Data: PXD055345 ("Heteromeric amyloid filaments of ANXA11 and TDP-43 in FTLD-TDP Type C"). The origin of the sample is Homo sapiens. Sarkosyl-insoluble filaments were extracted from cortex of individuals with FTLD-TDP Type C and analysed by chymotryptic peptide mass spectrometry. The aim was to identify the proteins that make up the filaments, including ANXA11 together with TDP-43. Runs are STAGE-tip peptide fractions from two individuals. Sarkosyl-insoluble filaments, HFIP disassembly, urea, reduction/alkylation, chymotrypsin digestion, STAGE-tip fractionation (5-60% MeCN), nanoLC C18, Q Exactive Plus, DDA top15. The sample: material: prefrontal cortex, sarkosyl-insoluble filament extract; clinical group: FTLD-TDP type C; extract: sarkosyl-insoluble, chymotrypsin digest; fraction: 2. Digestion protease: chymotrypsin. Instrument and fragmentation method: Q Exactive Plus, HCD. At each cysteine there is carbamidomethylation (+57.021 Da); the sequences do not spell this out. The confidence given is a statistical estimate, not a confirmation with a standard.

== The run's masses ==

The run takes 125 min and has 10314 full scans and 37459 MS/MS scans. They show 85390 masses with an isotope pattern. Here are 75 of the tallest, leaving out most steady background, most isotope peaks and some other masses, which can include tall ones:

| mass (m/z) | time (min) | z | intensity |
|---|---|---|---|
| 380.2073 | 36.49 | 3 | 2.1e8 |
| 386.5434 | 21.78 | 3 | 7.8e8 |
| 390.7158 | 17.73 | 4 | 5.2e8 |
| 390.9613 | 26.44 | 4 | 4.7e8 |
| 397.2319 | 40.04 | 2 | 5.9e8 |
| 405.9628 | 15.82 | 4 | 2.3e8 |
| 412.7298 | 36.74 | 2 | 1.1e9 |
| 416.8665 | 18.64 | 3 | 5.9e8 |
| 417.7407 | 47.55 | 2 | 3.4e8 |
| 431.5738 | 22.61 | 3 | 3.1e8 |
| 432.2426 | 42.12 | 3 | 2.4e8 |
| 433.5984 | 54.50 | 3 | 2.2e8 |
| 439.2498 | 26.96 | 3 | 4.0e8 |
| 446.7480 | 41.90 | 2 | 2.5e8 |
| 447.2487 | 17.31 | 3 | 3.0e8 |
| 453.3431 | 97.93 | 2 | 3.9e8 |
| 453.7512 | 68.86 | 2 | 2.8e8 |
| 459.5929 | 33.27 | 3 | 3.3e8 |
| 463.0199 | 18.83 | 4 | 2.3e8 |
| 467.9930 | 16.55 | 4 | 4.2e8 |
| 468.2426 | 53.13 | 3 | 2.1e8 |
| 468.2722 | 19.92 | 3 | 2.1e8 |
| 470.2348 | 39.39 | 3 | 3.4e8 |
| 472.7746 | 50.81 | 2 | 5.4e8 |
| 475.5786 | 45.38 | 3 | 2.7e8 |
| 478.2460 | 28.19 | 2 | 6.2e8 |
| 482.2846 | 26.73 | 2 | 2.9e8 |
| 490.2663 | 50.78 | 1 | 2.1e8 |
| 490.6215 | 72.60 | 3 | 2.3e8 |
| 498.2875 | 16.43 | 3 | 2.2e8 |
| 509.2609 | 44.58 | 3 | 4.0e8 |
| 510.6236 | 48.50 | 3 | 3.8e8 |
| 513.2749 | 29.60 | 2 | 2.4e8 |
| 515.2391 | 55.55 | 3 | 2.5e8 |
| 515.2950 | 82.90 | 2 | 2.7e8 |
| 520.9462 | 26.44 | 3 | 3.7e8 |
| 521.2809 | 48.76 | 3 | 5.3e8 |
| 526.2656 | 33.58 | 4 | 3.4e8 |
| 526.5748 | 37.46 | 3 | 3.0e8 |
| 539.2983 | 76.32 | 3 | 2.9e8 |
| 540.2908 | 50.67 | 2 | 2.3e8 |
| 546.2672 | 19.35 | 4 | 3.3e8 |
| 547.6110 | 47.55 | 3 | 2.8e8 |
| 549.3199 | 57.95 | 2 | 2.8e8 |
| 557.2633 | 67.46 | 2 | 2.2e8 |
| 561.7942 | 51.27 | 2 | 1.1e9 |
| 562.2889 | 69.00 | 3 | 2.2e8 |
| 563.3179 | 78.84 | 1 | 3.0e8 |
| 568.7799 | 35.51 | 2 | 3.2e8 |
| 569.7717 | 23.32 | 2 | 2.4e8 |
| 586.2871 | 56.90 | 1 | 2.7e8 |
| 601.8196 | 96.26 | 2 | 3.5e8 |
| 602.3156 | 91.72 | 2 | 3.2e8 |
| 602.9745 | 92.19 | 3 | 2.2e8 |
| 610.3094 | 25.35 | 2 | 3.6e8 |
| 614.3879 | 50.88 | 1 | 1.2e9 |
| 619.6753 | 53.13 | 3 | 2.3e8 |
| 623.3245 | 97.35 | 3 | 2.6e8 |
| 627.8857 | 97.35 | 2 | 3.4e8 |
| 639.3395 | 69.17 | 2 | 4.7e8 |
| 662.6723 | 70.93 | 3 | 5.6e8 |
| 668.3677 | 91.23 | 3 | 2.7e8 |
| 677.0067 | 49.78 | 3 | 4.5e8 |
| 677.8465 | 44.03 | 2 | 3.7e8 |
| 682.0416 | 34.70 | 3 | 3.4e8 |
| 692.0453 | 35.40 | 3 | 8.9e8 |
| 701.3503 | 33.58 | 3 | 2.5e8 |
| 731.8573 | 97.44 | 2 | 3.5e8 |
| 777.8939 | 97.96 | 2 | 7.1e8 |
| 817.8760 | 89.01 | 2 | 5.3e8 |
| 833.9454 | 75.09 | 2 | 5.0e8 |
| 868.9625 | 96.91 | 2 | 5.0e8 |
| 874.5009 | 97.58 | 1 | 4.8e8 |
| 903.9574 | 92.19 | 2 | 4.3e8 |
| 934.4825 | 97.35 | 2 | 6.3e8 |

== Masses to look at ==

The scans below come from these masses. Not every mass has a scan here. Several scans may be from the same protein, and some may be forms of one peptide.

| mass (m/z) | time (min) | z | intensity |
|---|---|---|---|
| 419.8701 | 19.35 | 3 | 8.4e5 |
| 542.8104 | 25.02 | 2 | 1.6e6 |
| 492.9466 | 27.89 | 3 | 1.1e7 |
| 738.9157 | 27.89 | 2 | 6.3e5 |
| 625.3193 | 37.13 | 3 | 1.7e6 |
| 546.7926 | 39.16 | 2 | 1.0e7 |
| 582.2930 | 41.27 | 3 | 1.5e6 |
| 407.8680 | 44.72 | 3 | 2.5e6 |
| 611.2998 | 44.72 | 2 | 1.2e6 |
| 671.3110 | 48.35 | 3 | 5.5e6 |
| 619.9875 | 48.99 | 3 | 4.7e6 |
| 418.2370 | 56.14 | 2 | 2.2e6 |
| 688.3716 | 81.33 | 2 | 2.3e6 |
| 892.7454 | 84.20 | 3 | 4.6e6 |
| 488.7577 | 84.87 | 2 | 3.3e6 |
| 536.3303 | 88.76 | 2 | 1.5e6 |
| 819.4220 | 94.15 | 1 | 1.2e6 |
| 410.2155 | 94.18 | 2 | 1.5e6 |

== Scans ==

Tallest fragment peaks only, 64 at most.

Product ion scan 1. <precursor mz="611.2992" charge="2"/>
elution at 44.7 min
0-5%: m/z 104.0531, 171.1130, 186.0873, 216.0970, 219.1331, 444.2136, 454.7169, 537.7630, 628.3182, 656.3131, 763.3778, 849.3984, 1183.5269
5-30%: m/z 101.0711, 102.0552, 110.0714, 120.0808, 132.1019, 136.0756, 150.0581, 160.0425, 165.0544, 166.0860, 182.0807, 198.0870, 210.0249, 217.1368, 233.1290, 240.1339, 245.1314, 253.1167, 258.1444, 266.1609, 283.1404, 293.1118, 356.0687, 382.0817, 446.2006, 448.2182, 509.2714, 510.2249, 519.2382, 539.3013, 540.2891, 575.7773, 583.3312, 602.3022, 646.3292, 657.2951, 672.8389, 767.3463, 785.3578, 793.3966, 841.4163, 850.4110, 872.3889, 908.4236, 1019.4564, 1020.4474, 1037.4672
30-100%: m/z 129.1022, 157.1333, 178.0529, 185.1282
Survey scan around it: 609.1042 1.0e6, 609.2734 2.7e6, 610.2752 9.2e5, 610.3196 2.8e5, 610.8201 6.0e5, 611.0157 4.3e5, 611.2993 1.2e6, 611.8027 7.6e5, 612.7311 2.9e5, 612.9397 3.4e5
Interpreted peaks: immonium Q 101.0711, immonium E 102.0552, immonium H 110.0714, immonium F 120.0808, a2+ 157.1333, y1+ 166.0860, b2+ 185.1282, internal QS-H2O 198.0870, internal QS 216.0970, y2+ 253.1167, internal HK 266.1609, y7-NH3++ 446.2006, y7++ 454.7169, y4+ 509.2714, y8++ 519.2382, y9++ 575.7773, y5-H2O+ 628.3182, y5+ 646.3292, y6+ 793.3966, b7+ 841.4163, y7+ 908.4236, y8-H2O+ 1019.4564, y8-NH3+ 1020.4474, y8+ 1037.4672
Candidates, best first: {"AIEDFHKQSF": 0.99}
From: Cytoplasmic FMR1-interacting protein 2 (CYFIP2, Q96F07)

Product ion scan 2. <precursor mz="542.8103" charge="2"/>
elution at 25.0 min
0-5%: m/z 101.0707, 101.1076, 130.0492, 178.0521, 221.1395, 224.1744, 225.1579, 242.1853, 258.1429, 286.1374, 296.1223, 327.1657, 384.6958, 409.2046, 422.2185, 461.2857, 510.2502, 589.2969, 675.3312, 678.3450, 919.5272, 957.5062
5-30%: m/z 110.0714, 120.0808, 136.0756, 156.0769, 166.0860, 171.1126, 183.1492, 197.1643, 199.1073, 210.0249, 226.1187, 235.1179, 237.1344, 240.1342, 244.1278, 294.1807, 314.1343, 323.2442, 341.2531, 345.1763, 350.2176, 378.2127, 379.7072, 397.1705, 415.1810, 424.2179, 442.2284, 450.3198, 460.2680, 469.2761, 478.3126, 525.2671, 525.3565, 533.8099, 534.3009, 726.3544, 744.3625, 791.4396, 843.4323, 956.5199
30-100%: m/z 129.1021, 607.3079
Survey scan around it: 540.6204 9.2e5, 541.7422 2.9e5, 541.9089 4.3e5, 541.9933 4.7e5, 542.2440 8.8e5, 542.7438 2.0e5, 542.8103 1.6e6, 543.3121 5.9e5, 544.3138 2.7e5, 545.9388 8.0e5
Interpreted peaks: a1+ 101.1076, immonium H 110.0714, immonium F 120.0808, y1+ 166.0860, internal PT-CO 171.1126, internal PT 199.1073, b2-H2O+ 224.1744, b2-NH3+ 225.1579, internal HP 235.1179, internal VH 237.1344, b2+ 242.1853, internal DK 244.1278, y2+ 294.1807, internal PTD-H2O 296.1223, internal PTD 314.1343, b3-H2O+ 323.2442, internal TDK-H2O 327.1657, b3+ 341.2531, internal TDK 345.1763, internal LVH 350.2176, y3+ 409.2046, y7++ 422.2185, internal PTDK 442.2284, a4+ 450.3198, b8++ 460.2680, b4-NH3+ 461.2857, b4+ 478.3126, y4+ 510.2502, p-H2O++ 533.8099, p-NH3++ 534.3009, y5-H2O+ 589.2969, y5+ 607.3079, y6-H2O+ 726.3544, y6+ 744.3625, b7+ 791.4396, y7+ 843.4323, b8+ 919.5272, y8+ 956.5199
Candidates, best first: {"KLVHPTDKF": 0.99}
From: Cytoplasmic FMR1-interacting protein 2 (CYFIP2, Q96F07)

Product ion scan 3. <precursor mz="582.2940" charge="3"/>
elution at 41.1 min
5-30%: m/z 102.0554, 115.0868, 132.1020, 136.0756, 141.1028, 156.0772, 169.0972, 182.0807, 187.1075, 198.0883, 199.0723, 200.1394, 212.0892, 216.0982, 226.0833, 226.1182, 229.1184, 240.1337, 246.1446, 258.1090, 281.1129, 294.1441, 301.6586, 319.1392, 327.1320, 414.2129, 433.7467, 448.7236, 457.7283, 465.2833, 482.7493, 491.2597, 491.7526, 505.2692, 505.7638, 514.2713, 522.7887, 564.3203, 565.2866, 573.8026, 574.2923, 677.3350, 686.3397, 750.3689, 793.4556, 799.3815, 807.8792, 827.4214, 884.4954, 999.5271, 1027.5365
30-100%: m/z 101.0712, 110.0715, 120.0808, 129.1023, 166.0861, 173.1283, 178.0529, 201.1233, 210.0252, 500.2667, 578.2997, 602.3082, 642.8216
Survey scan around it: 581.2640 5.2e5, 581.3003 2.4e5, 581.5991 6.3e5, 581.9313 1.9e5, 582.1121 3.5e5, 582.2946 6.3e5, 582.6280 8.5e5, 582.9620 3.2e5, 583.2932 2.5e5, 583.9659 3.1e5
Interpreted peaks: immonium Q 101.0712, immonium E 102.0554, y1+ 132.1020, y2-NH3+ 229.1184, y2+ 246.1446, b5++ 301.6586, b7++ 414.2129, b8-H2O++ 448.7236, b8++ 457.7283, b9-H2O++ 505.2692, b9-NH3++ 505.7638, b9++ 514.2713, b10++ 578.2997, b5+ 602.3082, b11++ 642.8216, b12-H2O++ 677.3350, b12++ 686.3397, b13++ 750.3689, b7+ 827.4214, b9+ 1027.5365
Candidates, best first: {"RKMADPQSIQESQNL": 0.99}
From: Cytoplasmic FMR1-interacting protein 2 (CYFIP2, Q96F07) (or a close relative)

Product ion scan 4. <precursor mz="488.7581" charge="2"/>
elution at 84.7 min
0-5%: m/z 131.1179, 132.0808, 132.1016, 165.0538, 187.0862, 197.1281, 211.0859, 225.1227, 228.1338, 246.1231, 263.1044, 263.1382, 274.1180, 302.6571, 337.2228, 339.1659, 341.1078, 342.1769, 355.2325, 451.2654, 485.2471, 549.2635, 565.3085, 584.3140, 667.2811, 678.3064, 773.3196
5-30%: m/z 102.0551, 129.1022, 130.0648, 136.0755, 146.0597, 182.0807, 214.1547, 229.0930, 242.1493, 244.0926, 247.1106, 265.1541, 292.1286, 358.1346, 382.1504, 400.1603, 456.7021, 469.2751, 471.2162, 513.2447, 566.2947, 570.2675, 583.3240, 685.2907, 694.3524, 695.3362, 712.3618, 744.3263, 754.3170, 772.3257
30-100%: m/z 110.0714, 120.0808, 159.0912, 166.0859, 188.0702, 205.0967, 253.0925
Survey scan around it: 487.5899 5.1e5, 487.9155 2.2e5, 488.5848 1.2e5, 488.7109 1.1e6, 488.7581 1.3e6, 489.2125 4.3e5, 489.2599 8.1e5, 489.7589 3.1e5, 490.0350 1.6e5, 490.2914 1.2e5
Interpreted peaks: immonium E 102.0551, immonium F 120.0808, y1+ 166.0859, a2+ 214.1547, b2-NH3+ 225.1227, b2+ 242.1493, y2+ 265.1541, b3-H2O+ 337.2228, internal LNN 342.1769, b3+ 355.2325, internal NNE 358.1346, b4-H2O+ 451.2654, b4+ 469.2751, internal LNNE 471.2162, b5-H2O+ 565.3085, b5-NH3+ 566.2947, b5+ 583.3240, b6-H2O+ 694.3524, b6-NH3+ 695.3362, b6+ 712.3618
Candidates, best first: {"QILNNEVF": 0.99}
From: Cytoplasmic FMR1-interacting protein 2 (CYFIP2, Q96F07)

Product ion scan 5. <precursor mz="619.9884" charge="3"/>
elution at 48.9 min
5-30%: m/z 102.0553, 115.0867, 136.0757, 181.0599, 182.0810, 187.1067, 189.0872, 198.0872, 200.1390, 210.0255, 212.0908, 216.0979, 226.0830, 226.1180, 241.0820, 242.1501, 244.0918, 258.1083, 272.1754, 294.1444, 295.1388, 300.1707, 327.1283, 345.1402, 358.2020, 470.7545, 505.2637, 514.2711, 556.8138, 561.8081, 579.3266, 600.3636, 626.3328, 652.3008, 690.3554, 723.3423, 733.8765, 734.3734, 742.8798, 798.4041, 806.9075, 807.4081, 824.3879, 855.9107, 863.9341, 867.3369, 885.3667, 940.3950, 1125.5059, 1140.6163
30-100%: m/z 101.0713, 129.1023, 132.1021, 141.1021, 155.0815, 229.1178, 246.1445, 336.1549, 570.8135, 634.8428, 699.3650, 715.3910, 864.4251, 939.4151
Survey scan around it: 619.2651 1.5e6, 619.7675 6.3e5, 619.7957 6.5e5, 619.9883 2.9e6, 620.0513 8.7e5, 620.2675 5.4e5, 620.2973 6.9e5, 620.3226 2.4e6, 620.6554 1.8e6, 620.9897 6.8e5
Compared with scan 3, this peptide measures about 113.08 Da heavier. Shared peaks include that scan's y1+ and y2+. Shifted by that mass, divided by the ion's charge: that scan's b5+ to 715.3910 (b6+ here), b5++ to 358.2020 (b6++ here), b7++ to 470.7545 (b8++ here), b8++ to 514.2711 (b9++ here), b9+ to 1140.6163 (b10+ here).
Interpreted peaks: immonium Q 101.0713, immonium E 102.0553, y1+ 132.1021, internal QS-H2O 198.0872, internal QS 216.0979, internal PQ 226.1180, y2-NH3+ 229.1178, internal IQ 242.1501, y2+ 246.1445, internal QE 258.1083, internal QES-H2O 327.1283, internal QES 345.1402, b6++ 358.2020, b8++ 470.7545, b9-H2O++ 505.2637, b9++ 514.2711, b10-H2O++ 561.8081, b10++ 570.8135, b5+ 600.3636, b11-NH3++ 626.3328, b11++ 634.8428, b12-H2O++ 690.3554, b12++ 699.3650, b6+ 715.3910, b13-H2O++ 733.8765, b13-NH3++ 734.3734, b13++ 742.8798, b14++ 806.9075, b14++ isotope 807.4081, b15++ 863.9341, y15-NH3++ 864.4251, b10+ 1140.6163
Candidates, best first: {"LRKMADPQSIQESQNL": 0.99}
From: Cytoplasmic FMR1-interacting protein 2 (CYFIP2, Q96F07) (or a close relative)

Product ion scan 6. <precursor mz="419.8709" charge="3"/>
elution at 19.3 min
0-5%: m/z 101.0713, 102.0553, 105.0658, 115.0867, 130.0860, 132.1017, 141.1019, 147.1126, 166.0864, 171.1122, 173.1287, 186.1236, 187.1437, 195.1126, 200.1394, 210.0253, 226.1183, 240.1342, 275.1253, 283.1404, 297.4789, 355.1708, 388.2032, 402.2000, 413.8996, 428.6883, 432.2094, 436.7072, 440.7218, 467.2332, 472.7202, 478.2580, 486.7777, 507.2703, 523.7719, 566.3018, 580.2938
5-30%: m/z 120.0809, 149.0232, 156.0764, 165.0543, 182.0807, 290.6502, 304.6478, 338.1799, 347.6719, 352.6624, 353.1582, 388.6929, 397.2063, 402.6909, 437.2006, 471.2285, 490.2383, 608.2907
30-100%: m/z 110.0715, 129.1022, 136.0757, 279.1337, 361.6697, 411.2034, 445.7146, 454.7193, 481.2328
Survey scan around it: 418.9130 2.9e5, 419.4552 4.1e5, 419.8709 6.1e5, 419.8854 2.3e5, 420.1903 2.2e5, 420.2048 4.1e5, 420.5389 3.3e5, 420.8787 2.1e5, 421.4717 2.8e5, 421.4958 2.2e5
Interpreted peaks: immonium E 102.0553, immonium H 110.0715, immonium Y 136.0757, y1+ 182.0807, y2+ 279.1337, b5++ 304.6478, b6-H2O++ 352.6624, b6-NH3++ 353.1582, b6++ 361.6697, b7-H2O++ 402.2000, b7-NH3++ 402.6909, b7++ 411.2034, y4+ 437.2006, b8-H2O++ 445.7146, b8++ 454.7193, b4+ 471.2285, b9-H2O++ 481.2328, b9++ 490.2383, a5+ 580.2938, b5+ 608.2907
Candidates, best first: {"REANHNVSAPY": 0.99}
From: Cytoplasmic FMR1-interacting protein 2 (CYFIP2, Q96F07) (or a close relative)

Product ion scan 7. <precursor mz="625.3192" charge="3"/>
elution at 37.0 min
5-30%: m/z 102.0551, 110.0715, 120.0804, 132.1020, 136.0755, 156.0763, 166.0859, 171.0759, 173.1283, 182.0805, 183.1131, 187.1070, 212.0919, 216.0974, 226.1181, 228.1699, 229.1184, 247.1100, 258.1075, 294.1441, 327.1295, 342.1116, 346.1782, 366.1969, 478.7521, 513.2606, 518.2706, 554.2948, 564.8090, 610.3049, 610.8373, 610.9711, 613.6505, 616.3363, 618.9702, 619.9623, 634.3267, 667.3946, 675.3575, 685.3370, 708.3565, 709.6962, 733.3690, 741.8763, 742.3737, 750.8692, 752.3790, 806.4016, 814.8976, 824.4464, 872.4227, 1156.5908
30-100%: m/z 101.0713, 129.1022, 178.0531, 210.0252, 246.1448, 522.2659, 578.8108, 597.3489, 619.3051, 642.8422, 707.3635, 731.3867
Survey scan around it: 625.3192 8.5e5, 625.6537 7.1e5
Against scan 5, the neutral mass is about 15.99 Da heavier. Shared peaks include scan 5's y1+ and y2+. Moved by the same mass, divided by the ion's charge: scan 5's b6+ to 731.3867, b6++ to 366.1969, b8++ to 478.7521, b9++ to 522.2659, b10++ to 578.8108.
Interpreted peaks: immonium Q 101.0713, immonium E 102.0551, y1+ 132.1020, y2-NH3+ 229.1184, y2+ 246.1448, b6++ 366.1969, b8++ 478.7521, b9-H2O++ 513.2606, b9++ 522.2659, internal PQSIQ 554.2948, b10++ 578.8108, b11-NH3++ 634.3267, b11++ 642.8422, b12++ 707.3635, b6+ 731.3867, b13-H2O++ 741.8763, b13-H2O++ isotope 742.3737, y15-NH3++ 872.4227
Candidates, best first: {"LRKM[Oxidation]ADPQSIQESQNL": 0.99}
From: Cytoplasmic FMR1-interacting protein 2 (CYFIP2, Q96F07) (or a close relative)

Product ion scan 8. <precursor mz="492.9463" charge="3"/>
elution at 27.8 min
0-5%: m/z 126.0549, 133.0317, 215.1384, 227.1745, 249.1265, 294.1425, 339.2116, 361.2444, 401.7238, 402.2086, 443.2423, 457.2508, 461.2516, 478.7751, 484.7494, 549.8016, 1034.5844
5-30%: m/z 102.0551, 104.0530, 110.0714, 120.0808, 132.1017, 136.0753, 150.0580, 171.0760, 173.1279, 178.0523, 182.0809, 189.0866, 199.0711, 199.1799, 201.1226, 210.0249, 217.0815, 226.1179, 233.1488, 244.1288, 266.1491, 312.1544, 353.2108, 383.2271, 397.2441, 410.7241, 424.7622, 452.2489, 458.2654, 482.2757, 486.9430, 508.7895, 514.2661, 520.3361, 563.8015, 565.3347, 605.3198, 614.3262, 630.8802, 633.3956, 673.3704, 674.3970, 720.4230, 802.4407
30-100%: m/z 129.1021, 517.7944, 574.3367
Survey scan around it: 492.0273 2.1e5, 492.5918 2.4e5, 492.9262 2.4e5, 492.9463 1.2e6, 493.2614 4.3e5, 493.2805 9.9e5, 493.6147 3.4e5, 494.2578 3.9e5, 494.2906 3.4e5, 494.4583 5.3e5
Interpreted peaks: a1+ 102.0551, y1+ 132.1017, internal SL-CO 173.1279, a2+ 189.0866, b2-H2O+ 199.0711, internal LI-CO 199.1799, internal SL 201.1226, y2-H2O+ 215.1384, b2+ 217.0815, internal LI 227.1745, y2+ 233.1488, internal DK 244.1288, b3-H2O+ 312.1544, y3+ 361.2444, y11+++ 383.2271, y8++ 424.7622, y9++ 482.2757, p-H2O+++ 486.9430, y10-H2O++ 508.7895, y10++ 517.7944, y11-H2O++ 565.3347, y11++ 574.3367, b12-NH3++ 614.3262, y12++ 630.8802, y6+ 633.3956, b13++ 673.3704, y13++ 674.3970, y7+ 720.4230, y10+ 1034.5844
Candidates, best first: {"ESLIADKSGSKKTL": 0.99}
From: Cytoplasmic FMR1-interacting protein 2 (CYFIP2, Q96F07) (or a close relative)

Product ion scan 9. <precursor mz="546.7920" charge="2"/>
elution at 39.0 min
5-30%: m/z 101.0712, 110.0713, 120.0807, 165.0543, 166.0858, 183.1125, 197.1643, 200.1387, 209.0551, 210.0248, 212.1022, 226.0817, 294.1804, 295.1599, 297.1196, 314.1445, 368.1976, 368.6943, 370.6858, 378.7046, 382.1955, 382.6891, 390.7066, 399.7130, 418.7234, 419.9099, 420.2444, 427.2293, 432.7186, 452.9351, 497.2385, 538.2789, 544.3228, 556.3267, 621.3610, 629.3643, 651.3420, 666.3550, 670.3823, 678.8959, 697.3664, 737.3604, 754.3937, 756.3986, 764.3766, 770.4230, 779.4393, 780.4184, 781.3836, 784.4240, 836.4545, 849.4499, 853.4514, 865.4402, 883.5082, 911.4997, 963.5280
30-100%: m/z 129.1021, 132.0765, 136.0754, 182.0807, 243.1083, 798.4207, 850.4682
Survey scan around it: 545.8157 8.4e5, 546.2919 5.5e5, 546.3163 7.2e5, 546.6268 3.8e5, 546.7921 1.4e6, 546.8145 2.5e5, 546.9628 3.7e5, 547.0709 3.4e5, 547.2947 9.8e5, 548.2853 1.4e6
Interpreted peaks: immonium Q 101.0712, immonium Y 136.0754, y1+ 182.0807, b2-NH3+ 226.0817, b2+ 243.1083, b3-NH3+ 297.1196, b3+ 314.1445, b7-H2O++ 390.7066, b7++ 399.7130, b4+ 427.2293, p-NH3++ 538.2789, y5+ 666.3550, b6+ 697.3664, a7+ 770.4230, y6+ 779.4393, b7+ 798.4207, y7+ 850.4682, a8+ 883.5082, b8+ 911.4997
Candidates, best first: {"NQAIRNTIY": 0.99}
From: Cytoplasmic FMR1-interacting protein 2 (CYFIP2, Q96F07)

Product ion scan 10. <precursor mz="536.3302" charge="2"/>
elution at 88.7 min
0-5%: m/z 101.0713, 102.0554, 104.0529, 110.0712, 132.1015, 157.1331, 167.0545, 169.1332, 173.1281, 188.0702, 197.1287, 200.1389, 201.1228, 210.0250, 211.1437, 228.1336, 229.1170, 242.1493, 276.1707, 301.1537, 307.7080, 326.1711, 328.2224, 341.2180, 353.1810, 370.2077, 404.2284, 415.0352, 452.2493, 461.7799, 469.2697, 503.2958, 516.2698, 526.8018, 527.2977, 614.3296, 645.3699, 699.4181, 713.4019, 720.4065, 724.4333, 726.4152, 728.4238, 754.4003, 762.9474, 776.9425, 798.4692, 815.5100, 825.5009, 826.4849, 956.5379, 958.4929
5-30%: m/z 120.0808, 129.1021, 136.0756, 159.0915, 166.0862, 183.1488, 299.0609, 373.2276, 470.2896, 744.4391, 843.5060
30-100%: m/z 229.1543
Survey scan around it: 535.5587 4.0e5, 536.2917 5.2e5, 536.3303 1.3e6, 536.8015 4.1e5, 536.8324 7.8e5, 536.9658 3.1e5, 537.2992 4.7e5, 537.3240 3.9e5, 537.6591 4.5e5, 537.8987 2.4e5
Interpreted peaks: immonium Q 101.0713, immonium F 120.0808, y1+ 132.1015, internal VP-CO 169.1332, internal VP 197.1287, internal QV-CO 200.1389, y2-H2O+ 211.1437, internal QV 228.1336, y2+ 229.1543, internal QL 242.1493, b2+ 276.1707, y3+ 328.2224, internal LQV 341.2180, internal QLQ 370.2077, b3+ 404.2284, b8-H2O++ 461.7799, b5+ 645.3699, b6+ 744.4391, a7+ 815.5100, b7-H2O+ 825.5009, b7-NH3+ 826.4849, b7+ 843.5060
Candidates, best first: {"FKQLQVVPL": 0.95}
From: Cytoplasmic FMR1-interacting protein 2 (CYFIP2, Q96F07) (or a close relative)

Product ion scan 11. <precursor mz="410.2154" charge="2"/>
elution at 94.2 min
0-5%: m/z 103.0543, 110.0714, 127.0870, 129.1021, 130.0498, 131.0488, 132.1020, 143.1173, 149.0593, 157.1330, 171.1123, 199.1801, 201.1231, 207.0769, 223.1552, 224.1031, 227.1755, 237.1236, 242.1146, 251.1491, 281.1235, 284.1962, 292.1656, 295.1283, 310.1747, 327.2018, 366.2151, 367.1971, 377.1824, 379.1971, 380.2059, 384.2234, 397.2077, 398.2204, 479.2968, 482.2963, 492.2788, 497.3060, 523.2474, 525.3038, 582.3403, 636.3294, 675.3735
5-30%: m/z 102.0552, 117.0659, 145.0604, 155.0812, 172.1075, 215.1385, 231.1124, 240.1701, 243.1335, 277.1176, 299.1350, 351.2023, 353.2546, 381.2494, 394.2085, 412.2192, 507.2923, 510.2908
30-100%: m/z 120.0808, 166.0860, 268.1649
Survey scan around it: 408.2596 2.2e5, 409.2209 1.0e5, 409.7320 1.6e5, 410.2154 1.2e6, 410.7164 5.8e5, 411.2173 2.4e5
Interpreted peaks: immonium E 102.0552, a2+ 117.0659, immonium F 120.0808, internal PG-CO 127.0870, internal GI-CO 143.1173, b2+ 145.0604, internal PG 155.0812, y1+ 166.0860, internal GI 171.1123, internal IL-CO 199.1801, internal LE-CO 215.1385, b3-H2O+ 224.1031, internal IL 227.1755, b3+ 242.1146, internal LE 243.1335, internal PGI 268.1649, y2-H2O+ 277.1176, b4-H2O+ 281.1235, internal GIL 284.1962, y2+ 295.1283, b4+ 299.1350, internal PGIL 381.2494, a5+ 384.2234, b5-H2O+ 394.2085, b5+ 412.2192, a6+ 497.3060, b6-H2O+ 507.2923, internal PGILE 510.2908, b6+ 525.3038, b7-H2O+ 636.3294, y6+ 675.3735
Candidates, best first: {"GSPGILEF": 0.99}
From: Cytoplasmic FMR1-interacting protein 2 (CYFIP2, Q96F07) (or a close relative)

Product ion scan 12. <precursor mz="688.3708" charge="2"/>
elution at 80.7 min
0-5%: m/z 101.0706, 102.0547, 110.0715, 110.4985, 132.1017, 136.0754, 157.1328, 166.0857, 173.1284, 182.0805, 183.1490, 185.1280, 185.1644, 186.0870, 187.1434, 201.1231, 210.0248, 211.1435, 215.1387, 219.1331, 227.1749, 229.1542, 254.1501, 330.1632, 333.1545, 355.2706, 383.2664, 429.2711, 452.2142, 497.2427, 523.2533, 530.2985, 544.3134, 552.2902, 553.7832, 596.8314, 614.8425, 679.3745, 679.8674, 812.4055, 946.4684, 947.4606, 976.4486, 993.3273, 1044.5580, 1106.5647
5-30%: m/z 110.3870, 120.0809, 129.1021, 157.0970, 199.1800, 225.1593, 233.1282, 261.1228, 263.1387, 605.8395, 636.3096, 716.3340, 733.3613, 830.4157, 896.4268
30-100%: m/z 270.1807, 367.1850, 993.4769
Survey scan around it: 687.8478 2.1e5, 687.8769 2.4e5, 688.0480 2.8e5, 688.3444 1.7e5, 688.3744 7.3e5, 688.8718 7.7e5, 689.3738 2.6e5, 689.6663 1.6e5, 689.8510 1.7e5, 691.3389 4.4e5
Interpreted peaks: a2+ 129.1021, immonium Y 136.0754, b2+ 157.0970, y1+ 182.0805, internal IP-CO 183.1490, internal II-CO 199.1800, internal IP 211.1435, internal II 227.1749, internal PY-CO 233.1282, internal PY 261.1228, b3+ 270.1807, a4+ 355.2706, y6++ 367.1850, b4+ 383.2664, y8++ 497.2427, internal PPSNR 552.2902, y9++ 553.7832, y5+ 636.3096, y6-NH3+ 716.3340, y6+ 733.3613, y7+ 896.4268, y8-NH3+ 976.4486, y8+ 993.4769, y9+ 1106.5647
Candidates, best first: {"GVIIPYPPSNRY": 0.99}
From: Cytoplasmic FMR1-interacting protein 2 (CYFIP2, Q96F07)

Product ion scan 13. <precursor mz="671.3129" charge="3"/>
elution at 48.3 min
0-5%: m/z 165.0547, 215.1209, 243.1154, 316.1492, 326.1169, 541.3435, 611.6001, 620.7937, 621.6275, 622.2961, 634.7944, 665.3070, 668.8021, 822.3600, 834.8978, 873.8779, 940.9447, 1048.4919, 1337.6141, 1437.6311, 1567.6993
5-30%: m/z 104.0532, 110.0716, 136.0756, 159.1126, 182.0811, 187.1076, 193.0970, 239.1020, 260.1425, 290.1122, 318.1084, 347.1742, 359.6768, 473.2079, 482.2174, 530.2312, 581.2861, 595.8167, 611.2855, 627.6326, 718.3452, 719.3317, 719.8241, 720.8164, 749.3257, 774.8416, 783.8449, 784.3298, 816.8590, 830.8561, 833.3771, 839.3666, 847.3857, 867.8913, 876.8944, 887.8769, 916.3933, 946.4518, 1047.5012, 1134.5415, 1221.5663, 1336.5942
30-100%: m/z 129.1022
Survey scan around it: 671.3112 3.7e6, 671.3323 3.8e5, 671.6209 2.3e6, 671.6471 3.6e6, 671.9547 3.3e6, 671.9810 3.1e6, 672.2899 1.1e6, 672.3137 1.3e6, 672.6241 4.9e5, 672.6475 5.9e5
Interpreted peaks: immonium M 104.0532, immonium H 110.0716, internal SV-CO 159.1126, internal SV 187.1076, b2-NH3+ 243.1154, b2+ 260.1425, internal SVE 316.1492, y2+ 326.1169, b3+ 347.1742, y5++ 359.6768, y3+ 482.2174, y4+ 581.2861, y10++ 611.2855, y16+++ 627.6326, p-H2O+++ 665.3070, y11++ 668.8021, y5+ 718.3452, y13-H2O++ 774.8416, y13++ 783.8449, y14++ 833.3771, b15-H2O++ 834.8978, y6+ 847.3857, y15-H2O++ 867.8913, y15++ 876.8944, y16++ 940.9447, y7+ 946.4518, y8+ 1047.5012, y9+ 1134.5415, y10+ 1221.5663, y11+ 1336.5942, y12+ 1437.6311
Candidates, best first: {"MKSVETDSSTVEHVRCF": 0.99}
From: Cytoplasmic FMR1-interacting protein 2 (CYFIP2, Q96F07)

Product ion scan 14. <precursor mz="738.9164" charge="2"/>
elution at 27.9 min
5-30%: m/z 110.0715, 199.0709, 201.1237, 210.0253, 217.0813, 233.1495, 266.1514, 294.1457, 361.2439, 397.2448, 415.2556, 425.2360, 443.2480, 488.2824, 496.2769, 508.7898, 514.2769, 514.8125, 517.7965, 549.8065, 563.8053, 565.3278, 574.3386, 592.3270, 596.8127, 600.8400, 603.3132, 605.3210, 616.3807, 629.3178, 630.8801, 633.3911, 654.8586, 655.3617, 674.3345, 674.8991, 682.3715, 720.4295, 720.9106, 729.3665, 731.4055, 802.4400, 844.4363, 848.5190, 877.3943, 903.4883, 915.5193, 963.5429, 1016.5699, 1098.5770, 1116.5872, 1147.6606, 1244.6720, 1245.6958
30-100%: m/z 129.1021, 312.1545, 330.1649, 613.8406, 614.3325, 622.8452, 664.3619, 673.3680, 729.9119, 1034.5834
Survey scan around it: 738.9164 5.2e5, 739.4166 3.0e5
The same neutral mass as scan 8, in a different charge state and at about the same time. The peaks in common include scan 8's y2+, y3+, y6+, y7+, y10+, y10++, y11++ and y12++.
Interpreted peaks: b2-H2O+ 199.0709, internal SL 201.1237, b2+ 217.0813, y2+ 233.1495, b3-H2O+ 312.1545, b3+ 330.1649, y3+ 361.2439, a4+ 415.2556, b4-H2O+ 425.2360, b4+ 443.2480, b5-H2O+ 496.2769, y10-H2O++ 508.7898, y10++ 517.7965, y11-H2O++ 565.3278, y11++ 574.3386, b12-H2O++ 613.8406, b12-NH3++ 614.3325, b12++ 622.8452, b6+ 629.3178, y12++ 630.8801, y6+ 633.3911, b13-H2O++ 664.3619, b13++ 673.3680, y7+ 720.4295, p-H2O++ 729.9119, b8+ 844.4363, y8+ 848.5190, y9+ 963.5429, y10-H2O+ 1016.5699, y10+ 1034.5834, b11-H2O+ 1098.5770, b11+ 1116.5872, y11+ 1147.6606, b12+ 1244.6720
Candidates, best first: {"ESLIADKSGSKKTL": 0.99}
From: Cytoplasmic FMR1-interacting protein 2 (CYFIP2, Q96F07) (or a close relative)

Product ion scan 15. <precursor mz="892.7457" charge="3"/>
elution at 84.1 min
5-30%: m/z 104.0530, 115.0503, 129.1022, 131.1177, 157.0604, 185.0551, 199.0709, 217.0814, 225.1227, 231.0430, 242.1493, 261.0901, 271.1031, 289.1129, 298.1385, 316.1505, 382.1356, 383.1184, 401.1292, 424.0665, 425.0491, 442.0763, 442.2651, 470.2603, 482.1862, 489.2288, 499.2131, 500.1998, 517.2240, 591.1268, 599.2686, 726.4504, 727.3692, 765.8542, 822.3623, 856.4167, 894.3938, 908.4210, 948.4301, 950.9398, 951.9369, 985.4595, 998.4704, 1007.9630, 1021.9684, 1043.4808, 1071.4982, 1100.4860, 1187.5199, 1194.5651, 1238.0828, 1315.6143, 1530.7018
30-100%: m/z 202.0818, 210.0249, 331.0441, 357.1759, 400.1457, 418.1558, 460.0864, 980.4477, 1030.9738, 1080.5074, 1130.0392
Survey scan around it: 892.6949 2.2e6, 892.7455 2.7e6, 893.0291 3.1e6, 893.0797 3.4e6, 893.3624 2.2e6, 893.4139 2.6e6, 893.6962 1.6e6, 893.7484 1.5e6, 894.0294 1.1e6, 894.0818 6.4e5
Interpreted peaks: b2-NH3+ 185.0551, internal SE-H2O 199.0709, b2+ 202.0818, internal SE 217.0814, b3-H2O+ 271.1031, b3+ 289.1129, internal SEV-H2O 298.1385, internal SEV 316.1505, b4-H2O+ 400.1457, b4-NH3+ 401.1292, b4+ 418.1558, a5+ 489.2288, b5-H2O+ 499.2131, b5-NH3+ 500.1998, b5+ 517.2240, b6-NH3+ 599.2686, y5+ 727.3692, y12++ 765.8542, y6+ 856.4167, y15++ 908.4210, y16++ 951.9369, y17++ 980.4477, y7+ 985.4595, y18-H2O++ 1021.9684, y18++ 1030.9738, y19-H2O++ 1071.4982, y19++ 1080.5074, y8+ 1100.4860, y20++ 1130.0392, y9+ 1187.5199, y21++ 1194.5651, y22++ 1238.0828, y10+ 1315.6143, y12+ 1530.7018
Candidates, best first: {"SNSEVVTGSGLDSQKSDEEYRELF": 0.99}
From: Cytoplasmic FMR1-interacting protein 2 (CYFIP2, Q96F07)

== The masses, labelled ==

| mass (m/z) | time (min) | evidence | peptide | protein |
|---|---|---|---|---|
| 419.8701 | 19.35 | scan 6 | REANHNVSAPY | CYFIP2 (or a close relative) |
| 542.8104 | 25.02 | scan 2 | KLVHPTDKF | CYFIP2 |
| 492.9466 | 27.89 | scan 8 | ESLIADKSGSKKTL | CYFIP2 (or a close relative) |
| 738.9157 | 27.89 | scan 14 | ESLIADKSGSKKTL | CYFIP2 (or a close relative) |
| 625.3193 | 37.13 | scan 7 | LRKM[Oxidation]ADPQSIQESQNL | CYFIP2 (or a close relative) |
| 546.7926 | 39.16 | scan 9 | NQAIRNTIY | CYFIP2 |
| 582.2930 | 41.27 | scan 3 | RKMADPQSIQESQNL | CYFIP2 (or a close relative) |
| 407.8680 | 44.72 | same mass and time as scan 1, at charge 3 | AIEDFHKQSF | CYFIP2 |
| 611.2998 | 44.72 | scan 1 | AIEDFHKQSF | CYFIP2 |
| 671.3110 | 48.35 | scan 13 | MKSVETDSSTVEHVRCF | CYFIP2 |
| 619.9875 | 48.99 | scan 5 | LRKMADPQSIQESQNL | CYFIP2 (or a close relative) |
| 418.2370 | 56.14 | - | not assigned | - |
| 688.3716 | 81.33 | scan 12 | GVIIPYPPSNRY | CYFIP2 |
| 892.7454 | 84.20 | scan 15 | SNSEVVTGSGLDSQKSDEEYRELF | CYFIP2 |
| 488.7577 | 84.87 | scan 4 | QILNNEVF | CYFIP2 |
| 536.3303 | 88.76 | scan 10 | FKQLQVVPL | CYFIP2 (or a close relative) |
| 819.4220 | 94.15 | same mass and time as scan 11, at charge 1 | GSPGILEF | CYFIP2 (or a close relative) |
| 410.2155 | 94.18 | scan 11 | GSPGILEF | CYFIP2 (or a close relative) |

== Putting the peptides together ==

- Scans 1, 2, 3, 4, 5, 6, 7, 8, 9, 10, 11, 12, 13, 14 and 15: 13 peptides of Cytoplasmic FMR1-interacting protein 2 (CYFIP2, Q96F07). These scans cover residues 195-210, 299-307, 367-390, 414-422, 472-480, 591-604, 615-624, 759-770, 850-860, 992-999, 1236-1243 and 1250-1266 of its 1278 residues. 6 of the peptides could also come from a close relative.